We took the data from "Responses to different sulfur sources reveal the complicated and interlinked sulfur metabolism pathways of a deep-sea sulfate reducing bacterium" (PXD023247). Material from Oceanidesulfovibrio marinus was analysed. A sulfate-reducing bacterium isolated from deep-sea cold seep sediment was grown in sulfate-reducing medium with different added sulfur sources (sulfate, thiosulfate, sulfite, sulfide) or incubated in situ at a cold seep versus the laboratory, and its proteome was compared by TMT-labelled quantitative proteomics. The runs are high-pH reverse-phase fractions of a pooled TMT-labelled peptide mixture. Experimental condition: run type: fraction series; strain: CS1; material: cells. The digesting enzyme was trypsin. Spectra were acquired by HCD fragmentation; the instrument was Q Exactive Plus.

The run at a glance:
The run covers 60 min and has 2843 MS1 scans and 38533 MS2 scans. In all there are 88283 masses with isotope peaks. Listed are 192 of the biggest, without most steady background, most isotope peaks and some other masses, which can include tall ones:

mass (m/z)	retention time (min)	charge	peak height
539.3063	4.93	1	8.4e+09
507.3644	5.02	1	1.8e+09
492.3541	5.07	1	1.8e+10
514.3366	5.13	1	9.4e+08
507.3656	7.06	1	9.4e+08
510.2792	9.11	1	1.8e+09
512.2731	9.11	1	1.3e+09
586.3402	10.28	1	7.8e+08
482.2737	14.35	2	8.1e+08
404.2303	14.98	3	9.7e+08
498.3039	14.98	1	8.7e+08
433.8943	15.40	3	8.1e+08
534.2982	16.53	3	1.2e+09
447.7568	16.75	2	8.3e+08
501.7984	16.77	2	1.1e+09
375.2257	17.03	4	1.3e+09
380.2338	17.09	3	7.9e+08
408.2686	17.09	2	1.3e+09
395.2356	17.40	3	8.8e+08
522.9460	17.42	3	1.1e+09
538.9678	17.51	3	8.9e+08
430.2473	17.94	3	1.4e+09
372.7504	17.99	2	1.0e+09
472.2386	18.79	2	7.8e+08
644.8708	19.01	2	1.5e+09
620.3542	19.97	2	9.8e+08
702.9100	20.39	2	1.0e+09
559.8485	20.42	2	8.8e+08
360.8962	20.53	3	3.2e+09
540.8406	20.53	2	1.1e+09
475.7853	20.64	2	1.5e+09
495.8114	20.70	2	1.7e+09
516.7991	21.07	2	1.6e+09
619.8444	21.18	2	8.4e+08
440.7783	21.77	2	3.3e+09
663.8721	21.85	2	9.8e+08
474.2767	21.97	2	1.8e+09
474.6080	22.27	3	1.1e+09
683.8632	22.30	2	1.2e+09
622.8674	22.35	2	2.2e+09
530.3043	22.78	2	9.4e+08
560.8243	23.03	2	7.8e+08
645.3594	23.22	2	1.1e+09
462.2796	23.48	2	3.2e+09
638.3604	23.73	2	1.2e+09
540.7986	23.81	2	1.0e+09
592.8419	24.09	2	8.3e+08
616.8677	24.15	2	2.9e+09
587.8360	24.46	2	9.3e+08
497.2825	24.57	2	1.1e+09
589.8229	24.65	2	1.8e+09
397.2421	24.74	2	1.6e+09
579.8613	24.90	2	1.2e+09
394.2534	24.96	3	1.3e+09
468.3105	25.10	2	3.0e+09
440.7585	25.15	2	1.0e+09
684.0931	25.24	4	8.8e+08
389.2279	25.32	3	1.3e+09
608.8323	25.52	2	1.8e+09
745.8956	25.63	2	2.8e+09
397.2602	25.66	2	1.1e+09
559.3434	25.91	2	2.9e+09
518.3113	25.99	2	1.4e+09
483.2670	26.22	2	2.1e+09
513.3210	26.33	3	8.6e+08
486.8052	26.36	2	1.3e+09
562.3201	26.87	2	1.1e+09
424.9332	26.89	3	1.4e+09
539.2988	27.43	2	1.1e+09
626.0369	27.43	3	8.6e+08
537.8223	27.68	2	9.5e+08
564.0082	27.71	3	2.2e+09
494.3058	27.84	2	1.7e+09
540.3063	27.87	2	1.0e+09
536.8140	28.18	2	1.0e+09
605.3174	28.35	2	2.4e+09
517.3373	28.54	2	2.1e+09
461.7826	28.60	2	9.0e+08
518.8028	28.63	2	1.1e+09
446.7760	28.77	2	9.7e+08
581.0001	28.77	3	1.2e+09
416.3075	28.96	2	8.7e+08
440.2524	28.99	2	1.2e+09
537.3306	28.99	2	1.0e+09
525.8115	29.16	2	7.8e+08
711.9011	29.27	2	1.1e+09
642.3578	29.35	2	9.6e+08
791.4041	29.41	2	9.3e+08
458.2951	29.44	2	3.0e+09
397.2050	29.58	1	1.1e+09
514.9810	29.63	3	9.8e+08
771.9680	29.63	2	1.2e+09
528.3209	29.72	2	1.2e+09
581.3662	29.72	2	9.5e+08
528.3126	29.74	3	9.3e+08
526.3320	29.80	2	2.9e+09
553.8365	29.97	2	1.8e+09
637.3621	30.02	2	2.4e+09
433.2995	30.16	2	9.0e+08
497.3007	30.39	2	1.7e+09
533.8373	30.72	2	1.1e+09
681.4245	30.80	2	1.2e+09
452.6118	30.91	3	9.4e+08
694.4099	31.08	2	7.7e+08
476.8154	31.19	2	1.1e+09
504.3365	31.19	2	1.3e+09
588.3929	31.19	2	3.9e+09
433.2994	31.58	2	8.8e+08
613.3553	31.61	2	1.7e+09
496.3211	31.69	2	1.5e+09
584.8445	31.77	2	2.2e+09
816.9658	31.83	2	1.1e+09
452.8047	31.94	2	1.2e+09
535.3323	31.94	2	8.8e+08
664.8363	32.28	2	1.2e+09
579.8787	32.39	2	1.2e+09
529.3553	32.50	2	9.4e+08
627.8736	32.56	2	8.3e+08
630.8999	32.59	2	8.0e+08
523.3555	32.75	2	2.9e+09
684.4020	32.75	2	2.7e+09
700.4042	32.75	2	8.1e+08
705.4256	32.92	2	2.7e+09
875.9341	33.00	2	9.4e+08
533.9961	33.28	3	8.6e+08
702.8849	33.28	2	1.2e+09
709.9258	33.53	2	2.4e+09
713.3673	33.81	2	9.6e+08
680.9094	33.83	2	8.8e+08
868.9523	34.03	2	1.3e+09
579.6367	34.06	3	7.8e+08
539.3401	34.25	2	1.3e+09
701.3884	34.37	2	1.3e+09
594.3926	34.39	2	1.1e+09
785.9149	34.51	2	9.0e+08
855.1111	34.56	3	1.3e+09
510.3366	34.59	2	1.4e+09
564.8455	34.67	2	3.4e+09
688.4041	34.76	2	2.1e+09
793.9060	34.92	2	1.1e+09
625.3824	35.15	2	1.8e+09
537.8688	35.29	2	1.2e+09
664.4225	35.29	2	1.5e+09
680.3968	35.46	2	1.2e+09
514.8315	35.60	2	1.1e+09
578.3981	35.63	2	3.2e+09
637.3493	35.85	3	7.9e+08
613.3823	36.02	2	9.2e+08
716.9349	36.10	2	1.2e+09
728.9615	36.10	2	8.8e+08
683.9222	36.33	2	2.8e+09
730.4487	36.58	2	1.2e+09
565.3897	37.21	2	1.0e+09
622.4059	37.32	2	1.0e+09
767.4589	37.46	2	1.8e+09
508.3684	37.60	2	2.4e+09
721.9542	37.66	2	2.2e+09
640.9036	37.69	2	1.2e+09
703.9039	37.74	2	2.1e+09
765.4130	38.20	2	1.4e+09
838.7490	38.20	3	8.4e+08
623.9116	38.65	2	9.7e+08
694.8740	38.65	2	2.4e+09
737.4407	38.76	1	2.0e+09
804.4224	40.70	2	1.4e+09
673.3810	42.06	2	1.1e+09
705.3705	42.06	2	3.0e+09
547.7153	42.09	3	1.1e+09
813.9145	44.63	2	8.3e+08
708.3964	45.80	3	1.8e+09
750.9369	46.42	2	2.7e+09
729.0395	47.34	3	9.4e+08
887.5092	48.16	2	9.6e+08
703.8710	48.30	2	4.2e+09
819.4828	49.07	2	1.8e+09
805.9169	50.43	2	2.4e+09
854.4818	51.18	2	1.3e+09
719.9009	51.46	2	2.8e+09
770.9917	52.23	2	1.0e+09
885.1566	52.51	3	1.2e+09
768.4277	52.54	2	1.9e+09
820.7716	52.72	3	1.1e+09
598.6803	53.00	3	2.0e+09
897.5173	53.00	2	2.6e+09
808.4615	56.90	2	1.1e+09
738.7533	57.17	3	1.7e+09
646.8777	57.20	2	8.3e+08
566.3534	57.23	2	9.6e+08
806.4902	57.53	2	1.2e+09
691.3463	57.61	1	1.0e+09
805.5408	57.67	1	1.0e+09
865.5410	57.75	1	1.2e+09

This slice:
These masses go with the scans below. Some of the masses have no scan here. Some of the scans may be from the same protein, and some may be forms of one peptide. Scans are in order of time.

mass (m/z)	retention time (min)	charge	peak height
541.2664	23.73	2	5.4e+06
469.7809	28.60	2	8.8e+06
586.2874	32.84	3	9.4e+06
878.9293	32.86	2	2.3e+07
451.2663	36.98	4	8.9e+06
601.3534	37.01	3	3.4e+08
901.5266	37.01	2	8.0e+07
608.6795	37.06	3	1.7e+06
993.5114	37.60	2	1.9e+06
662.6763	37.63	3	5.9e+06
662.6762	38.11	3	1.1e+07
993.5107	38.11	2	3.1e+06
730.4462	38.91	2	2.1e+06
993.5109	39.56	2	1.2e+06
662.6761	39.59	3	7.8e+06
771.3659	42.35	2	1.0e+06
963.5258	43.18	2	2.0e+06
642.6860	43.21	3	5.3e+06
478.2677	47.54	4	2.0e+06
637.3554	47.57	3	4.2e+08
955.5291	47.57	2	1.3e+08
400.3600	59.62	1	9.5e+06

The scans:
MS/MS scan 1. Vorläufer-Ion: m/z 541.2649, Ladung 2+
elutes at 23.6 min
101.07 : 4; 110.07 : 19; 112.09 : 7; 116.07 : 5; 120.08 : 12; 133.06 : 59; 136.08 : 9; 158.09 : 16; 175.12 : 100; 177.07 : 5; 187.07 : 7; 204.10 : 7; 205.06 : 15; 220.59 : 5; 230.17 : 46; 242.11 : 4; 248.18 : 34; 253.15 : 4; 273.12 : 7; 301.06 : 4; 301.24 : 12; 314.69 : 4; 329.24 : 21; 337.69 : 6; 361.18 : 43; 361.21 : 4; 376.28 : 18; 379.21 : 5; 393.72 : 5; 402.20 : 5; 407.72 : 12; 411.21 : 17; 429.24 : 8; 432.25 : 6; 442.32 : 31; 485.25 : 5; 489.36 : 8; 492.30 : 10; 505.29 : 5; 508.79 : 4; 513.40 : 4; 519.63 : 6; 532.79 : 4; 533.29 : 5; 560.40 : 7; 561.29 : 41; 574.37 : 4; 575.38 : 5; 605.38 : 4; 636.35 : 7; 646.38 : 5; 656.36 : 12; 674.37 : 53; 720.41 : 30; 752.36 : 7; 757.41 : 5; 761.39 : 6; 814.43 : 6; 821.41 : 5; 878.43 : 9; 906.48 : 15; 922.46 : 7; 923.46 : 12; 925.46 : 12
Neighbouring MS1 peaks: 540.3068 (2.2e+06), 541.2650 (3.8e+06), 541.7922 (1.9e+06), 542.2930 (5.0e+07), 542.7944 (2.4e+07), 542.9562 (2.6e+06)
What each peak is:
133.06	y_1
674.37	b_4
230.17	whole tag
561.29	b_3
656.36	b_4-H2O
878.43	b_6
204.10	y_2
187.07	y_2-NH3
432.25	b_2
814.43	b_6-CH4SO
821.41	b_5
757.41	b_5-CH4SO
533.29	a_3
646.38	a_4
361.21	b_1
Sequence: [+229.1629]-MAEIM[+15.9949]GAN [very high]
From: Iron-containing alcohol dehydrogenase (DQK91_21595, A0A6P1Z9T4)

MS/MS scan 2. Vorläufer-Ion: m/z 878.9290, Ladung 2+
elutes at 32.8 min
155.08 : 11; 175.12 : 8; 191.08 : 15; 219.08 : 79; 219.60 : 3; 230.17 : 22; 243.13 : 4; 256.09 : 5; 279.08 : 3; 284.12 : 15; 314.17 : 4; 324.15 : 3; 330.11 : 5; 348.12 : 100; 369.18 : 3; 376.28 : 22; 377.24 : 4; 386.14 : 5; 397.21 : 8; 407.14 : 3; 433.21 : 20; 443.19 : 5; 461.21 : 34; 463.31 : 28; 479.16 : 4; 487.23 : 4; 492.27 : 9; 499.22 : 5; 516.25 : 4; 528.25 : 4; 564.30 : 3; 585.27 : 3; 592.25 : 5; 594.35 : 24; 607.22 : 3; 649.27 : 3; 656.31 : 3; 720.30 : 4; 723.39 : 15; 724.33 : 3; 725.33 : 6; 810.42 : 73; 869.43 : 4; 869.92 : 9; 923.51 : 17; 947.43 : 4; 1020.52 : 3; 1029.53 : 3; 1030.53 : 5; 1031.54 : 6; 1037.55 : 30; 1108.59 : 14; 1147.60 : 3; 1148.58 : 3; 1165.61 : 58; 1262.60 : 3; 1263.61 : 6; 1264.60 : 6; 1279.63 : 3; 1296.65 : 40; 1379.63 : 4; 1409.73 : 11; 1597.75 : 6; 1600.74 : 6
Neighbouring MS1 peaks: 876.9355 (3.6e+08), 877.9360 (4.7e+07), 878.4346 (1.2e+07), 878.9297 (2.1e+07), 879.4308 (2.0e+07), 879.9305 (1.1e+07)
What each peak is:
348.12	b_3
219.08	b_2
810.42	y_5
1165.61	y_9
1296.65	y_10
461.21	b_4
1037.55	y_7
463.31	y_2
594.35	y_3
376.28	y_1
230.17	whole tag
433.21	a_4
923.51	y_6
723.39	y_4
284.12	b_3-CH4SO
191.08	a_2
1108.59	y_8
1409.73	y_11
155.08	b_2-CH4SO
869.92	precursor-H2O^2
397.21	b_4-CH4SO
592.25	b_5
330.11	b_3-H2O
443.19	b_4-H2O
314.17	AEI internal
528.25	b_5-CH4SO
947.43	b_9
243.13	EI internal
720.30	b_7
1020.52	y_7-NH3
656.31	b_7-CH4SO
649.27	b_6
1147.60	y_9-H2O
585.27	b_6-CH4SO
1279.63	y_10-NH3
1148.58	y_9-NH3
Sequence: M[+15.9949]AEIMGANISEMSK[+229.1629] [very high]
From: Iron-containing alcohol dehydrogenase (DQK91_21595, A0A6P1Z9T4)

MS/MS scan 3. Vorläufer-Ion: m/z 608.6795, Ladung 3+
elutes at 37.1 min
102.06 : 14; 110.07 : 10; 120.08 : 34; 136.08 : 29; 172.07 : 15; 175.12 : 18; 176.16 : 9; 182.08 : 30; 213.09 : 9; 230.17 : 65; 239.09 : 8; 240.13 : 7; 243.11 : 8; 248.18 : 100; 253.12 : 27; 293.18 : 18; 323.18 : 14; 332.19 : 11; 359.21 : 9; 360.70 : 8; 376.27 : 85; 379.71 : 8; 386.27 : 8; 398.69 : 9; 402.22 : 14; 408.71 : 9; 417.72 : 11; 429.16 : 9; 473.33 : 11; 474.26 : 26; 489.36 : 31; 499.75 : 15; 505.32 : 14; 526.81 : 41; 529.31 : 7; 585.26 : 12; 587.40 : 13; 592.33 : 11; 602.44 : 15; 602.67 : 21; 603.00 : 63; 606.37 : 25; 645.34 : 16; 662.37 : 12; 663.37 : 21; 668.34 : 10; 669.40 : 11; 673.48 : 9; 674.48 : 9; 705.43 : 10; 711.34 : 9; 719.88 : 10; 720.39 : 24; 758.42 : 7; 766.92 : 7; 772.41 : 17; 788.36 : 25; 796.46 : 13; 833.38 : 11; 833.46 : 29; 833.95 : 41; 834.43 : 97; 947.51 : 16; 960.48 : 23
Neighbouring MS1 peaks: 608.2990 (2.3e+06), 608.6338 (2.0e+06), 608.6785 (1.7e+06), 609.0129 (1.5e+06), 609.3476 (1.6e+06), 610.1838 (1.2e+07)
What each peak is: none
Sequence: no peptide assigned

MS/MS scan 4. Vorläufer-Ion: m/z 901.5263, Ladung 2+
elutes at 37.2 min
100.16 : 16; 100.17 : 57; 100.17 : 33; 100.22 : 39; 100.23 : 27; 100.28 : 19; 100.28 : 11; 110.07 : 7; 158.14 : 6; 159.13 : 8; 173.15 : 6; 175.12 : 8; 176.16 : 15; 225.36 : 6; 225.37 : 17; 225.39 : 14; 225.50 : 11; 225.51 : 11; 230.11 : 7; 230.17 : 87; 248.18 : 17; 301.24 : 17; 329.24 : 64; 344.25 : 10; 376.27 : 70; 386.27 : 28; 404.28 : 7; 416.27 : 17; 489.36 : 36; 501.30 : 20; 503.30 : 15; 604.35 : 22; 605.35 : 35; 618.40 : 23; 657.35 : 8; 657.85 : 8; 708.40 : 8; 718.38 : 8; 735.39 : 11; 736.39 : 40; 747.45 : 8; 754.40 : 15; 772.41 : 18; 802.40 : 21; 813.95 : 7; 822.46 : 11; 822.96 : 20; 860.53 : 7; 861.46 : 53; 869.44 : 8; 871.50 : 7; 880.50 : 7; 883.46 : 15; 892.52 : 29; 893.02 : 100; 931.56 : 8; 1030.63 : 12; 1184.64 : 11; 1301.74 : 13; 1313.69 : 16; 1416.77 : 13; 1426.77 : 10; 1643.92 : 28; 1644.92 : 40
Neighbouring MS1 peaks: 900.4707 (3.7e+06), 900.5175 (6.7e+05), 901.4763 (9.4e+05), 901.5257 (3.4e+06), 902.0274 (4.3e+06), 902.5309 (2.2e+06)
What each peak is:
893.02	precursor-NH3^2
230.17	whole tag
376.27	y_1
489.36	y_2
892.52	precursor-H2O^2
386.27	b_1
618.40	y_3
501.30	b_2
772.41	b_5
1313.69	b_10
754.40	b_5-H2O
1416.77	y_11
1301.74	y_10
1030.63	y_7
1184.64	b_9
1426.77	b_11
657.85	b_10^2 M+1
931.56	y_6
657.35	b_10^2
747.45	y_4
860.53	y_5
Sequence: [+229.1629]-RDAAEVALEEIK[+229.1629] [very high]
From: Iron-containing alcohol dehydrogenase (DQK91_21595, A0A6P1Z9T4)

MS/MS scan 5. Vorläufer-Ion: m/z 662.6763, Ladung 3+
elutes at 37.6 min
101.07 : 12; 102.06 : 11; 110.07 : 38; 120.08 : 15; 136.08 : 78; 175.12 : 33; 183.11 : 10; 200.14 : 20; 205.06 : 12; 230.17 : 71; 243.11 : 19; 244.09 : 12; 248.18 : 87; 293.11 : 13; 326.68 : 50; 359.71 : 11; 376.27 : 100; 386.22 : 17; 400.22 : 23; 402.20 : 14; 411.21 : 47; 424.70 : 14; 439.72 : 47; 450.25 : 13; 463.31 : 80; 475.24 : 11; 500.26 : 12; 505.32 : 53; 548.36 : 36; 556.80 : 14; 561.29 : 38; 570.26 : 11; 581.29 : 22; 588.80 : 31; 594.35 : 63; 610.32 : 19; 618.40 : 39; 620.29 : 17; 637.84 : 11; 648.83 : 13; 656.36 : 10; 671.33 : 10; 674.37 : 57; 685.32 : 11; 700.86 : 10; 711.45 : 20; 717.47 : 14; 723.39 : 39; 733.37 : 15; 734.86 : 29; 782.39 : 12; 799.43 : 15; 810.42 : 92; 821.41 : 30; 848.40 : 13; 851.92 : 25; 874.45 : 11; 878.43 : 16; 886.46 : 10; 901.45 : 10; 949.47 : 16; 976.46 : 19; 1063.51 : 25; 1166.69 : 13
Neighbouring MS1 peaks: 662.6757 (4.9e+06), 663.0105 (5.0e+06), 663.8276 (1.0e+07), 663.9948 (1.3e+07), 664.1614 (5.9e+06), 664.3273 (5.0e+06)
Against scan 2, the neutral mass is about 229.16 Da heavier. Shared peaks include scan 2's y_1, y_2, y_3, y_4 and y_5. Moved by the same mass: scan 2's b_5 to 821.41, b_6 to 878.43, b_7 to 949.47.
What each peak is:
376.27	y_1
810.42	y_5
463.31	y_2
230.17	whole tag
594.35	y_3
674.37	b_4
723.39	y_4
561.29	b_3
821.41	b_5
1063.51	b_8
243.11	GAN internal
878.43	b_6
949.47	b_7
102.06	imm E
656.36	b_4-H2O
Sequence: [+229.1629]-MAEIM[+15.9949]GANISEMSK[+229.1629] [very high]
From: Iron-containing alcohol dehydrogenase (DQK91_21595, A0A6P1Z9T4)

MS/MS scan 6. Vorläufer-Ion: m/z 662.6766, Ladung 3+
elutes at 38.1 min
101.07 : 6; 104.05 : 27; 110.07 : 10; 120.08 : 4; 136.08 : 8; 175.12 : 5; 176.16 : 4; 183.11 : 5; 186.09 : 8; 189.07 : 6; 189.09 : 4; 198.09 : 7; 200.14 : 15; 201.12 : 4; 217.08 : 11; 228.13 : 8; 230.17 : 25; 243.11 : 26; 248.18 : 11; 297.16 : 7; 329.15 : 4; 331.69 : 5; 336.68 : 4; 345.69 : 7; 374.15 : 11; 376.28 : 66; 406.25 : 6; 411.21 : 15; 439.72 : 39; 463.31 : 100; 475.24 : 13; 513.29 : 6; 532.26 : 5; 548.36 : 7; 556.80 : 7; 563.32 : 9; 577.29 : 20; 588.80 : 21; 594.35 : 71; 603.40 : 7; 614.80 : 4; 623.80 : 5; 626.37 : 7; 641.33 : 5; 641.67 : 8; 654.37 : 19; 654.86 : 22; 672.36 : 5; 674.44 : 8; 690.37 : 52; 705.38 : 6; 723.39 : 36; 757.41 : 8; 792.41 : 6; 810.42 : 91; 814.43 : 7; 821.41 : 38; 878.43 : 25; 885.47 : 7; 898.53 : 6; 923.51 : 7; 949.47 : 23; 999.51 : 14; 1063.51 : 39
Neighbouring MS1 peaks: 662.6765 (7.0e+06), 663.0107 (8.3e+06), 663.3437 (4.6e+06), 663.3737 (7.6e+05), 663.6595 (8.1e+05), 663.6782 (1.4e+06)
The same precursor as scan 5. A modification may sit on another residue here, which would move the fragments between the two sites. The peaks in common include scan 5's b_6, b_7, b_8, y_1, y_2, y_3, y_4 and y_5.
What each peak is:
463.31	y_2
810.42	y_5
594.35	y_3
376.28	y_1
690.37	b_4
1063.51	b_8
821.41	b_5
723.39	y_4
104.05	imm M
243.11	GAN internal
230.17	whole tag
878.43	b_6
949.47	b_7
577.29	b_3
200.14	NI-CO internal
999.51	b_8-CH4SO
217.08	SE internal
374.15	MGAN internal
757.41	b_5-CH4SO
186.09	AN internal
228.13	NI internal
885.47	b_7-CH4SO
814.43	b_6-CH4SO
626.37	b_4-CH4SO
923.51	y_6
189.07	MG internal
513.29	b_3-CH4SO
792.41	y_5-H2O
705.38	y_4-H2O
183.11	IS-H2O internal
672.36	b_4-H2O
201.12	IS internal
189.09	SE-CO internal
Sequence: [+229.1629]-M[+15.9949]AEIMGANISEMSK[+229.1629] [very high]
From: Iron-containing alcohol dehydrogenase (DQK91_21595, A0A6P1Z9T4)

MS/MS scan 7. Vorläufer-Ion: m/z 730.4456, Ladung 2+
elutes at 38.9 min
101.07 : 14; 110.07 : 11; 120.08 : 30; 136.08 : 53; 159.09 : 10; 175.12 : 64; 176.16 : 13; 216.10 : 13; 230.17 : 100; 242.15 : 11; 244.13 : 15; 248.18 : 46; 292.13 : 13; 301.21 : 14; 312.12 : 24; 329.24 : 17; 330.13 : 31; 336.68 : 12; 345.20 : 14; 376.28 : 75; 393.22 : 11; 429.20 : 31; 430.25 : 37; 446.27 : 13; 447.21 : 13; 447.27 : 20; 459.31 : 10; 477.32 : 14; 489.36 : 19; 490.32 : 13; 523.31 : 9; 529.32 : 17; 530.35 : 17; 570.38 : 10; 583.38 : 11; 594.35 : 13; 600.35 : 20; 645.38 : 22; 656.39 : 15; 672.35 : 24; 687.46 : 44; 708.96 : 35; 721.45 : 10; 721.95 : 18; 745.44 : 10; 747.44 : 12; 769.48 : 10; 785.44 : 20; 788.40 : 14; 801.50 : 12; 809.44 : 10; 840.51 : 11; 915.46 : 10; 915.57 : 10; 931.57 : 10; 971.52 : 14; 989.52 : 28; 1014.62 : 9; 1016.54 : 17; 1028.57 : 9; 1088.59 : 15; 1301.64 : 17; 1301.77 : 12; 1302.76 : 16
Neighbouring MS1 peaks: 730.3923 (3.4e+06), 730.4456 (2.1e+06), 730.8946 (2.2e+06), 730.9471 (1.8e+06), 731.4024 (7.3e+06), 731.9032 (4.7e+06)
Compared with scan 4, this peptide measures about 342.16 Da lighter. Shared peaks include scan 4's y_1, y_2, y_4 and y_6. Shifted by that mass: that scan's b_5 to 430.25 (b_2 here), b_10 to 971.52 (b_7 here).
What each peak is:
230.17	whole tag
376.28	y_1
430.25	b_2
600.35	b_4
489.36	y_2
529.32	b_3
301.21	b_1
971.52	b_7
747.44	y_4
931.57	y_6
Sequence: [+229.1629]-AEVALEEIK[+229.1629] [very high]
From: Iron-containing alcohol dehydrogenase (DQK91_21595, A0A6P1Z9T4)

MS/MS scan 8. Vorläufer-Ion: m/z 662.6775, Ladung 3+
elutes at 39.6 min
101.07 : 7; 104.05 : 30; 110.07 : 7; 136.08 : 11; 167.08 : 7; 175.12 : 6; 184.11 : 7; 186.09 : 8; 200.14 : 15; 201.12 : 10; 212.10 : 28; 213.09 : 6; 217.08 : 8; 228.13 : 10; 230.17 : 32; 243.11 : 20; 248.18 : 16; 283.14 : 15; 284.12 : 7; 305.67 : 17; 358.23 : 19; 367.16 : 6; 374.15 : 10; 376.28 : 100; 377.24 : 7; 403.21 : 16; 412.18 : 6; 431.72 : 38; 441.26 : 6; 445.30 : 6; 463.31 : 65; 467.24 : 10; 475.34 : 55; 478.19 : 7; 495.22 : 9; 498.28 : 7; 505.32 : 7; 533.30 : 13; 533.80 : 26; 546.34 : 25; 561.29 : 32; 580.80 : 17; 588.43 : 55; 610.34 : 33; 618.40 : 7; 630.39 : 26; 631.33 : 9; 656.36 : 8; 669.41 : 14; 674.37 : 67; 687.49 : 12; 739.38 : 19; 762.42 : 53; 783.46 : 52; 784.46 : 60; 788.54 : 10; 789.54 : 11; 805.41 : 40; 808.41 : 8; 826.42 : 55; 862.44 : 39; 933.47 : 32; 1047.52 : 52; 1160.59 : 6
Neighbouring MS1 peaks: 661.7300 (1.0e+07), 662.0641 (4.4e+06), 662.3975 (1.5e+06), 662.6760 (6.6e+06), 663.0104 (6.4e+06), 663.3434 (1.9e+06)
The same precursor as scan 5, but 2 min later. A modification may sit on another residue here, which would move the fragments between the two sites. Shared peaks include scan 5's b_3, b_4, y_1 and y_2.
What each peak is:
376.28	y_1
674.37	b_4
463.31	y_2
826.42	y_5
762.42	y_5-CH4SO
1047.52	b_8
805.41	b_5
862.44	b_6
610.34	y_3
933.47	b_7
561.29	b_3
230.17	whole tag
104.05	imm M
546.34	y_3-CH4SO
243.11	GAN internal
739.38	y_4
305.67	y_3^2
200.14	NI-CO internal
533.30	a_3
228.13	NI internal
201.12	IS internal
374.15	MGAN internal
186.09	AN internal
656.36	b_4-H2O
808.41	y_5-H2O
217.08	SE internal
1160.59	b_9
445.30	y_2-H2O
Sequence: [+229.1629]-MAEIMGANISEM[+15.9949]SK[+229.1629] [very high]
From: Iron-containing alcohol dehydrogenase (DQK91_21595, A0A6P1Z9T4)
Likely co-fragmented peptide: [+229.1629]-QPTLNPNAETVLVK[+229.1629], charge 3, m/z 661.40; its peaks: y_2 475.34, y_3 588.43, b_4 669.41, y_4 687.49, b_5 783.46, y_5 788.54

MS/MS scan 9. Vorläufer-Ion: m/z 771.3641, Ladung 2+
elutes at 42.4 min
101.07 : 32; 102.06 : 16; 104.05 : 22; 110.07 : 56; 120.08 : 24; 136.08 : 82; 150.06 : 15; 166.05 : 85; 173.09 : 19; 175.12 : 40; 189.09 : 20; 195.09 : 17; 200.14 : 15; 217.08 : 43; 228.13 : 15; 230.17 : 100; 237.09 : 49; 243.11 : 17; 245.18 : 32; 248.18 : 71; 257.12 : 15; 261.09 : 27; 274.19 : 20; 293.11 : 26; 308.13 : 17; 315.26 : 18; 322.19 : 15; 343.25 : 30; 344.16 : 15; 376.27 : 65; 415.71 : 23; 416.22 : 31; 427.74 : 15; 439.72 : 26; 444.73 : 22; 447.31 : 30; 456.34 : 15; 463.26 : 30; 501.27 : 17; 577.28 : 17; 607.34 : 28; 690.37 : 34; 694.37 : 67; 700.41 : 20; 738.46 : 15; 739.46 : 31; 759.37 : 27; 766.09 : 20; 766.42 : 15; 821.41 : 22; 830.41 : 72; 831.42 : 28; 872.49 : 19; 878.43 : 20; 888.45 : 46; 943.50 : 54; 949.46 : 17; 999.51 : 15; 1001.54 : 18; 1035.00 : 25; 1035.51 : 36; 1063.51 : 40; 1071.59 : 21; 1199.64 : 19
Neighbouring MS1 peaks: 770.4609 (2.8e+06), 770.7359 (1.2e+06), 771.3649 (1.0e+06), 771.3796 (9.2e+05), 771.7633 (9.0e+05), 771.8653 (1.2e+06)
Compared with scan 5, the neutral mass is about 444.29 Da lighter. Recurring here: scan 5's b_5, b_6, b_7 and b_8. Moved by the same mass: that scan's y_3 to 150.06 (y_1 here).
What each peak is:
230.17	whole tag
1063.51	b_8
1035.51	a_8
690.37	b_4
261.09	y_2-H2O
821.41	b_5
104.05	imm M
878.43	b_6
577.28	b_3
949.46	b_7
102.06	imm E
150.06	y_1
999.51	b_8-CH4SO
Sequence: [+229.1629]-M[+15.9949]AEIMGANISEM [high]
From: Iron-containing alcohol dehydrogenase (DQK91_21595, A0A6P1Z9T4)

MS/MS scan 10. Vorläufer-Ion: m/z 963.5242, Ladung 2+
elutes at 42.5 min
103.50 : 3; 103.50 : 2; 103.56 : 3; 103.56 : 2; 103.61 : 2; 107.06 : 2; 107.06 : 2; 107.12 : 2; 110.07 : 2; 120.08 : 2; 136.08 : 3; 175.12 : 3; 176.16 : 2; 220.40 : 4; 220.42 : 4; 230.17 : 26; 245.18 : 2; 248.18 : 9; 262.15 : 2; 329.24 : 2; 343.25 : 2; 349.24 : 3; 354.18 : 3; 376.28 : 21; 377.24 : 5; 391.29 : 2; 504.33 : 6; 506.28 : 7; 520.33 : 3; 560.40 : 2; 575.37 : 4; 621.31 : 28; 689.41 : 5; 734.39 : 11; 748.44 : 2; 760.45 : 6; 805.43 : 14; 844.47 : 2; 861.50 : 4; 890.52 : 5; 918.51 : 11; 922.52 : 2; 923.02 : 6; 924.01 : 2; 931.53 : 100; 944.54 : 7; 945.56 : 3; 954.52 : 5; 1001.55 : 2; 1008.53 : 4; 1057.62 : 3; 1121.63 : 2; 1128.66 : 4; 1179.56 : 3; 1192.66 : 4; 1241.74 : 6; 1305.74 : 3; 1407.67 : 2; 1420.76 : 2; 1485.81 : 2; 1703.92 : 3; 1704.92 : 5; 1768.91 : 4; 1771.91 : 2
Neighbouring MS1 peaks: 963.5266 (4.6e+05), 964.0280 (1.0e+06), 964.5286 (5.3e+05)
What each peak is:
931.53	precursor-CH4SO^2
621.31	b_3
230.17	whole tag
376.28	y_1
805.43	b_5
734.39	b_4
918.51	b_6
944.54	y_7-CH4SO
506.28	b_2
504.33	y_2
1241.74	y_10-CH4SO
760.45	y_5
377.24	b_1
890.52	a_6
689.41	y_4
954.52	precursor-H2O^2
1008.53	y_7
861.50	y_6
575.37	y_3
1128.66	y_9-CH4SO
1192.66	y_9
1057.62	y_8-CH4SO
349.24	a_1
1305.74	y_10
1001.55	b_7-CH4SO
844.47	y_6-NH3
1420.76	y_11
1121.63	y_8
1485.81	y_12-CH4SO
120.08	imm F
Sequence: [+229.1629]-FEDIAIM[+15.9949]TANAQK[+229.1629] [very high]
From: Iron-containing alcohol dehydrogenase (DQK91_21595, A0A6P1Z9T4)

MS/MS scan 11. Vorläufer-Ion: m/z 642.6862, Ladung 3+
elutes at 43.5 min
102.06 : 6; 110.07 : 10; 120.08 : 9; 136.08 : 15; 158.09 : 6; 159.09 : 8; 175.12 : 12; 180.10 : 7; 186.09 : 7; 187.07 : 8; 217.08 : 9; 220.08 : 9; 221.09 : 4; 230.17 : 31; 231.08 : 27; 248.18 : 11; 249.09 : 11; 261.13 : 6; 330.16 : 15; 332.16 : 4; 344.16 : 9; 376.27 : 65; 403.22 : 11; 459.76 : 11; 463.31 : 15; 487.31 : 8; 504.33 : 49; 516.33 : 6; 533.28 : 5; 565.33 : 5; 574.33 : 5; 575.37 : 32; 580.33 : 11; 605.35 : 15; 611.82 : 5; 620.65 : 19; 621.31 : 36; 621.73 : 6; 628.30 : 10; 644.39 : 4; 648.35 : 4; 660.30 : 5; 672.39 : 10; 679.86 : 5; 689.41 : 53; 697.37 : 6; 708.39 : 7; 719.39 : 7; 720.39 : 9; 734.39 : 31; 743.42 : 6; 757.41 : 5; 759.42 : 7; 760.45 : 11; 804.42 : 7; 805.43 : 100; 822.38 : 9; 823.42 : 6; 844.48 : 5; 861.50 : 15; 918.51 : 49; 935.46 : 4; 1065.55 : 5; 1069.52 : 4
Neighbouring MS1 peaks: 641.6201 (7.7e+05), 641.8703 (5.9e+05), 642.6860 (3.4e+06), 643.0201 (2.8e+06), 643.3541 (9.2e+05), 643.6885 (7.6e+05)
The same neutral mass as scan 10, in a different charge state. Recurring here: scan 10's b_5, b_6, y_1, y_2, y_3, y_4, y_5 and y_6.
What each peak is:
805.43	b_5
376.27	y_1
689.41	y_4
918.51	b_6
504.33	y_2
621.31	b_3
575.37	y_3
734.39	b_4
230.17	whole tag
231.08	M[+15.9949]T-H2O internal
861.50	y_6
249.09	M[+15.9949]T internal
760.45	y_5
672.39	y_4-NH3
120.08	imm F
487.31	y_2-NH3
186.09	AN internal
261.13	IM[+15.9949] internal
158.09	AN-CO internal
743.42	y_5-NH3
102.06	imm E
844.48	y_6-NH3
1065.55	b_7
332.16	AIM[+15.9949] internal
221.09	M[+15.9949]T-CO internal
Sequence: [+229.1629]-FEDIAIM[+15.9949]TANAQK[+229.1629] [very high]
From: Iron-containing alcohol dehydrogenase (DQK91_21595, A0A6P1Z9T4)

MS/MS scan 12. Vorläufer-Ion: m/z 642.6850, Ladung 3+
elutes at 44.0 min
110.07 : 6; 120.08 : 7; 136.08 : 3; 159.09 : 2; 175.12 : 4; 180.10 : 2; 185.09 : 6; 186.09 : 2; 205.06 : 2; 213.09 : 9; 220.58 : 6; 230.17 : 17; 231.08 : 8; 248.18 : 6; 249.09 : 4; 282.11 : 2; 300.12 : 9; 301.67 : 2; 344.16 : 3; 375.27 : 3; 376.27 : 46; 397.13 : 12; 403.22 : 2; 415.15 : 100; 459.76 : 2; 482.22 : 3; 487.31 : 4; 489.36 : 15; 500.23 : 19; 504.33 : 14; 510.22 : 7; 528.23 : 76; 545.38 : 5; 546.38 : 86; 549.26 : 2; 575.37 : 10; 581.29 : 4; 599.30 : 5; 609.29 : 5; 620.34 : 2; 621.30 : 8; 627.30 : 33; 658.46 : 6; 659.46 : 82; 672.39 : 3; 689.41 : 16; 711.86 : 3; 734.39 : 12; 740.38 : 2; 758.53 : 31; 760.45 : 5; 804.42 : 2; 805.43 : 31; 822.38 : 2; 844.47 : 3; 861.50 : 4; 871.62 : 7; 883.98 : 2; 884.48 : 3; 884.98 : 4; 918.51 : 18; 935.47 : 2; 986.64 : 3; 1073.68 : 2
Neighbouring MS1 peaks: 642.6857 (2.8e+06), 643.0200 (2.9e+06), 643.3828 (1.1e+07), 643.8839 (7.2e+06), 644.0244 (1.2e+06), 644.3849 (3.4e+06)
The same neutral mass as scan 10, at another charge, but 2 min later. Recurring here: that scan's b_5, b_6, y_1, y_2, y_3, y_4, y_5 and y_6.
What each peak is:
376.27	y_1
805.43	b_5
918.51	b_6
230.17	whole tag
689.41	y_4
504.33	y_2
734.39	b_4
575.37	y_3
621.30	b_3
120.08	imm F
760.45	y_5
861.50	y_6
487.31	y_2-NH3
844.47	y_6-NH3
672.39	y_4-NH3
Sequence: [+229.1629]-FEDIAIM[+15.9949]TANAQK[+229.1629] [very high]
From: Iron-containing alcohol dehydrogenase (DQK91_21595, A0A6P1Z9T4)

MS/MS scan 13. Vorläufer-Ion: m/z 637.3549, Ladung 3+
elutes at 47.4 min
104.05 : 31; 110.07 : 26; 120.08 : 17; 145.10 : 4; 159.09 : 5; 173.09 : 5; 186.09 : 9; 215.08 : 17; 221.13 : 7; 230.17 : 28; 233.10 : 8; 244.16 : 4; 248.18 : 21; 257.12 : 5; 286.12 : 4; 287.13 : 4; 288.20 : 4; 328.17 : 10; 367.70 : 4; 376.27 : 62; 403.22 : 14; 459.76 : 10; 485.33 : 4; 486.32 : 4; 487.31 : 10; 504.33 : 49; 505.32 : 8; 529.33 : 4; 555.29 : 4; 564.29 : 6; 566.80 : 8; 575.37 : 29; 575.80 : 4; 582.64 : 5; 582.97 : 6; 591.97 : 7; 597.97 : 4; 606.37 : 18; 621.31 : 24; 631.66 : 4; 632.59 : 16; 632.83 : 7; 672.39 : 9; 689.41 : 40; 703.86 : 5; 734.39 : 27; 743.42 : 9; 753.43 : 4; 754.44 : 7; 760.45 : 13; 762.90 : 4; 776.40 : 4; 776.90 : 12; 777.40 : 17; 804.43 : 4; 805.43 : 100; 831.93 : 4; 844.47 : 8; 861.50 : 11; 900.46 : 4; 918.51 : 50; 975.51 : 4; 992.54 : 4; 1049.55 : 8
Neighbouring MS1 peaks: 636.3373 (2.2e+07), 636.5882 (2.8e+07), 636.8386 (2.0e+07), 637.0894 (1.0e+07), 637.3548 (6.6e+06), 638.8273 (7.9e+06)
Relative to scan 12, this peptide measures about 15.99 Da lighter. Recurring here: scan 12's b_5, b_6, y_1, y_2, y_3, y_4, y_5 and y_6.
What each peak is:
805.43	b_5
376.27	y_1
918.51	b_6
504.33	y_2
689.41	y_4
104.05	imm M
575.37	y_3
230.17	whole tag
734.39	b_4
621.31	b_3
120.08	imm F
215.08	MT-H2O internal
760.45	y_5
861.50	y_6
487.31	y_2-NH3
672.39	y_4-NH3
186.09	AN internal
743.42	y_5-NH3
1049.55	b_7
844.47	y_6-NH3
233.10	MT internal
173.09	TA internal
257.12	ANA internal
287.13	TAN internal
992.54	y_7
975.51	y_7-NH3
486.32	y_2-H2O
244.16	y_2-NH3^2
145.10	TA-CO internal
Sequence: [+229.1629]-FEDIAIMTANAQK[+229.1629] [very high]
From: Iron-containing alcohol dehydrogenase (DQK91_21595, A0A6P1Z9T4)

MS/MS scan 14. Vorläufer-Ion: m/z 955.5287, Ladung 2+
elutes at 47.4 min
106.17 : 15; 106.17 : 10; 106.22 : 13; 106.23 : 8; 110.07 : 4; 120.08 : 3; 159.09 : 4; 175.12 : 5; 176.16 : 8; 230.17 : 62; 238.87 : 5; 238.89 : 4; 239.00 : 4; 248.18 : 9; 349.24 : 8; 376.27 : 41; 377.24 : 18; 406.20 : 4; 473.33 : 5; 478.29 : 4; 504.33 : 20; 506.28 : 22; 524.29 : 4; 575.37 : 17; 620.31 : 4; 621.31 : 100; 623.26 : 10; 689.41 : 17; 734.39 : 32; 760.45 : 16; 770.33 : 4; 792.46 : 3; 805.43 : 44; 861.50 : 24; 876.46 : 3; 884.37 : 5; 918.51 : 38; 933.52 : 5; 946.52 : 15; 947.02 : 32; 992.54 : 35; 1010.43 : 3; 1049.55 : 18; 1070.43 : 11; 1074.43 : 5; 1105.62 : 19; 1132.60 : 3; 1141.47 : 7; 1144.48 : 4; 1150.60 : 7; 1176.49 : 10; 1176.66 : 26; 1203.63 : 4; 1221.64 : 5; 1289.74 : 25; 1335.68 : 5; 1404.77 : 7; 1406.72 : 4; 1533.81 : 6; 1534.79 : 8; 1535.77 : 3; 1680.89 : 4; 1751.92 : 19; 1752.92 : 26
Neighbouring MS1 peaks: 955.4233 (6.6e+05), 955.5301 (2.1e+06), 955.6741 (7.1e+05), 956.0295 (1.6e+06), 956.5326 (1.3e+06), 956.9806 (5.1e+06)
The same neutral mass as scan 13, in a different charge state and at about the same time. The peaks in common include that scan's b_7, y_1, y_2, y_3, y_4, y_5, y_6 and y_7.
What each peak is:
621.31	b_3
230.17	whole tag
805.43	b_5
376.27	y_1
918.51	b_6
992.54	y_7
734.39	b_4
947.02	precursor-NH3^2
1176.66	y_9
1289.74	y_10
861.50	y_6
506.28	b_2
504.33	y_2
1105.62	y_8
1049.55	b_7
377.24	b_1
689.41	y_4
575.37	y_3
760.45	y_5
946.52	precursor-H2O^2
349.24	a_1
1150.60	b_8
1404.77	y_11
1533.81	y_12
1221.64	b_9
1335.68	b_10
1406.72	b_11
1203.63	b_9-H2O
478.29	a_2
120.08	imm F
1132.60	b_8-H2O
Sequence: [+229.1629]-FEDIAIMTANAQK[+229.1629] [very high]
From: Iron-containing alcohol dehydrogenase (DQK91_21595, A0A6P1Z9T4)

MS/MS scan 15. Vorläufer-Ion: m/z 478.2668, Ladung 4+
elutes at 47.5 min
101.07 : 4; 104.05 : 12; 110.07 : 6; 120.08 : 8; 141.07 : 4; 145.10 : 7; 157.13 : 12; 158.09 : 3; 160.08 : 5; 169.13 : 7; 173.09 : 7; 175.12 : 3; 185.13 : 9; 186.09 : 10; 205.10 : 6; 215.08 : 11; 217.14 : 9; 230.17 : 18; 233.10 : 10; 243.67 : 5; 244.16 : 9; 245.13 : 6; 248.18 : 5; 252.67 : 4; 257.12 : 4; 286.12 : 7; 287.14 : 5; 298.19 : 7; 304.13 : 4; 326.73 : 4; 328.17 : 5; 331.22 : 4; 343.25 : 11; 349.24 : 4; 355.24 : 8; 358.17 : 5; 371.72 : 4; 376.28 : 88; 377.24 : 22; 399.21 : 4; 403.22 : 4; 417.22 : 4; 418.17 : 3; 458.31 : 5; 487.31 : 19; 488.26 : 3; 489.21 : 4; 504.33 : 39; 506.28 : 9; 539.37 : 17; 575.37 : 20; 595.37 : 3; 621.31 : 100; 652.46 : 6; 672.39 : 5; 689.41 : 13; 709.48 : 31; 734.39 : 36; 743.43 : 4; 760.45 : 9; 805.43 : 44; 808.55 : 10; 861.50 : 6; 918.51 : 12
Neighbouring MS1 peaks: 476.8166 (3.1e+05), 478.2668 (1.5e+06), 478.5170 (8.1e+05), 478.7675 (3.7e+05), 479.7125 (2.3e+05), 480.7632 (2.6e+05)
Same neutral mass as scan 14, at another charge and at about the same time. The peaks in common include scan 14's b_5, b_6, y_1, y_2, y_3, y_4, y_5 and y_6.
What each peak is:
621.31	b_3
376.28	y_1
805.43	b_5
504.33	y_2
734.39	b_4
377.24	b_1
575.37	y_3
487.31	y_2-NH3
230.17	whole tag
689.41	y_4
157.13	IA-CO internal
918.51	b_6
104.05	imm M
215.08	MT-H2O internal
186.09	AN internal
233.10	MT internal
506.28	b_2
185.13	IA internal
760.45	y_5
217.14	IM-CO internal
244.16	y_2-NH3^2
120.08	imm F
173.09	TA internal
286.12	MTA-H2O internal
145.10	TA-CO internal
205.10	MT-CO internal
245.13	IM internal
861.50	y_6
287.14	TAN internal
358.17	TANA internal
672.39	y_4-NH3
349.24	a_1
101.07	imm Q
743.43	y_5-NH3
252.67	y_2^2
304.13	MTA internal
257.12	ANA internal
417.22	AIMT internal
158.09	AN-CO internal
488.26	y_7-NH3^2
418.17	MTAN internal
Sequence: [+229.1629]-FEDIAIMTANAQK[+229.1629] [very high]
From: Iron-containing alcohol dehydrogenase (DQK91_21595, A0A6P1Z9T4)

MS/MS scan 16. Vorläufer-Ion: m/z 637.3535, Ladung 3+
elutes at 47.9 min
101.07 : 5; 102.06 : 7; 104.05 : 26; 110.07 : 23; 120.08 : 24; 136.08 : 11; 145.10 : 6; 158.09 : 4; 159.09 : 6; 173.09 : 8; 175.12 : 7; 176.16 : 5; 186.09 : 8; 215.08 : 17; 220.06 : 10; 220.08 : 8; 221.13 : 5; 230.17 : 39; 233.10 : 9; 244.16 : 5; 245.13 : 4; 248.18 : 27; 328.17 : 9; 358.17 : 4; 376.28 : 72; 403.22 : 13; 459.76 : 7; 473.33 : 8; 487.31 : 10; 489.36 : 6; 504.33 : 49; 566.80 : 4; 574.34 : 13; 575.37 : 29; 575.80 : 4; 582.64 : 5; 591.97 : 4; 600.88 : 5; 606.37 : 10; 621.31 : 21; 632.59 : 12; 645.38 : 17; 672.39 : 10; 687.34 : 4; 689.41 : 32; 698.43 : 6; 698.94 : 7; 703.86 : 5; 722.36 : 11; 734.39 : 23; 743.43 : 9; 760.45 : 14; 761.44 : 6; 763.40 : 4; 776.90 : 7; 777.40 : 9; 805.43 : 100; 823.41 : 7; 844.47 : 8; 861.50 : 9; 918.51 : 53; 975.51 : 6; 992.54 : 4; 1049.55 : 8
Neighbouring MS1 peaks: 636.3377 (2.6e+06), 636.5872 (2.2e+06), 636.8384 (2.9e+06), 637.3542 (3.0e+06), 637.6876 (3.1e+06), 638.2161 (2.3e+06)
The same neutral mass as scan 15, in a different charge state and at about the same time. The peaks in common include that scan's b_5, b_6, y_1, y_2, y_3, y_4, y_5 and y_6.
What each peak is:
805.43	b_5
376.28	y_1
918.51	b_6
504.33	y_2
230.17	whole tag
689.41	y_4
575.37	y_3
104.05	imm M
120.08	imm F
734.39	b_4
621.31	b_3
215.08	MT-H2O internal
645.38	y_10^2
760.45	y_5
672.39	y_4-NH3
487.31	y_2-NH3
233.10	MT internal
743.43	y_5-NH3
861.50	y_6
1049.55	b_7
186.09	AN internal
844.47	y_6-NH3
173.09	TA internal
102.06	imm E
145.10	TA-CO internal
975.51	y_7-NH3
244.16	y_2-NH3^2
101.07	imm Q
245.13	IM internal
158.09	AN-CO internal
358.17	TANA internal
992.54	y_7
Sequence: [+229.1629]-FEDIAIMTANAQK[+229.1629] [very high]
From: Iron-containing alcohol dehydrogenase (DQK91_21595, A0A6P1Z9T4)

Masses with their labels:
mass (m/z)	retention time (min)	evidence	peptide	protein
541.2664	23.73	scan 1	[+229.1629]-MAEIM[+15.9949]GAN	Iron-containing alcohol dehydrogenase (A0A6P1Z9T4)
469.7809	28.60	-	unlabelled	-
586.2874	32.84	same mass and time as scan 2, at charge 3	M[+15.9949]AEIMGANISEMSK[+229.1629]	Iron-containing alcohol dehydrogenase (A0A6P1Z9T4)
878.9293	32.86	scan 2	M[+15.9949]AEIMGANISEMSK[+229.1629]	Iron-containing alcohol dehydrogenase (A0A6P1Z9T4)
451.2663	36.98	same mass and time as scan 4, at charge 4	[+229.1629]-RDAAEVALEEIK[+229.1629]	Iron-containing alcohol dehydrogenase (A0A6P1Z9T4)
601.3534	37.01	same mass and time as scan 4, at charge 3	[+229.1629]-RDAAEVALEEIK[+229.1629]	Iron-containing alcohol dehydrogenase (A0A6P1Z9T4)
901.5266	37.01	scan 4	[+229.1629]-RDAAEVALEEIK[+229.1629]	Iron-containing alcohol dehydrogenase (A0A6P1Z9T4)
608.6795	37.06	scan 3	unlabelled	-
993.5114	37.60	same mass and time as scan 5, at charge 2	[+229.1629]-MAEIM[+15.9949]GANISEMSK[+229.1629]	Iron-containing alcohol dehydrogenase (A0A6P1Z9T4)
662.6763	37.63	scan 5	[+229.1629]-MAEIM[+15.9949]GANISEMSK[+229.1629]	Iron-containing alcohol dehydrogenase (A0A6P1Z9T4)
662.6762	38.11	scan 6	[+229.1629]-M[+15.9949]AEIMGANISEMSK[+229.1629]	Iron-containing alcohol dehydrogenase (A0A6P1Z9T4)
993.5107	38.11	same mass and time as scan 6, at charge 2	[+229.1629]-M[+15.9949]AEIMGANISEMSK[+229.1629]	Iron-containing alcohol dehydrogenase (A0A6P1Z9T4)
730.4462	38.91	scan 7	[+229.1629]-AEVALEEIK[+229.1629]	Iron-containing alcohol dehydrogenase (A0A6P1Z9T4)
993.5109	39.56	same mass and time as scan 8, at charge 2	[+229.1629]-MAEIMGANISEM[+15.9949]SK[+229.1629]	Iron-containing alcohol dehydrogenase (A0A6P1Z9T4)
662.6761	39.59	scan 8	[+229.1629]-MAEIMGANISEM[+15.9949]SK[+229.1629]	Iron-containing alcohol dehydrogenase (A0A6P1Z9T4)
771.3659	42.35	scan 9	[+229.1629]-M[+15.9949]AEIMGANISEM	Iron-containing alcohol dehydrogenase (A0A6P1Z9T4)
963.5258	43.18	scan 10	[+229.1629]-FEDIAIM[+15.9949]TANAQK[+229.1629]	Iron-containing alcohol dehydrogenase (A0A6P1Z9T4)
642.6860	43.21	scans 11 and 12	[+229.1629]-FEDIAIM[+15.9949]TANAQK[+229.1629]	Iron-containing alcohol dehydrogenase (A0A6P1Z9T4)
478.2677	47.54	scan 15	[+229.1629]-FEDIAIMTANAQK[+229.1629]	Iron-containing alcohol dehydrogenase (A0A6P1Z9T4)
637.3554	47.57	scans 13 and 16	[+229.1629]-FEDIAIMTANAQK[+229.1629]	Iron-containing alcohol dehydrogenase (A0A6P1Z9T4)
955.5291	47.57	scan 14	[+229.1629]-FEDIAIMTANAQK[+229.1629]	Iron-containing alcohol dehydrogenase (A0A6P1Z9T4)
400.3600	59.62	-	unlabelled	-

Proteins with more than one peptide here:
- Scans 1, 2, 4, 5, 6, 7, 8, 9, 10, 11, 12, 13, 14, 15 and 16: 6 peptides of Iron-containing alcohol dehydrogenase (DQK91_21595, A0A6P1Z9T4). These scans cover residues 307-332 and 357-369 of its 393 residues.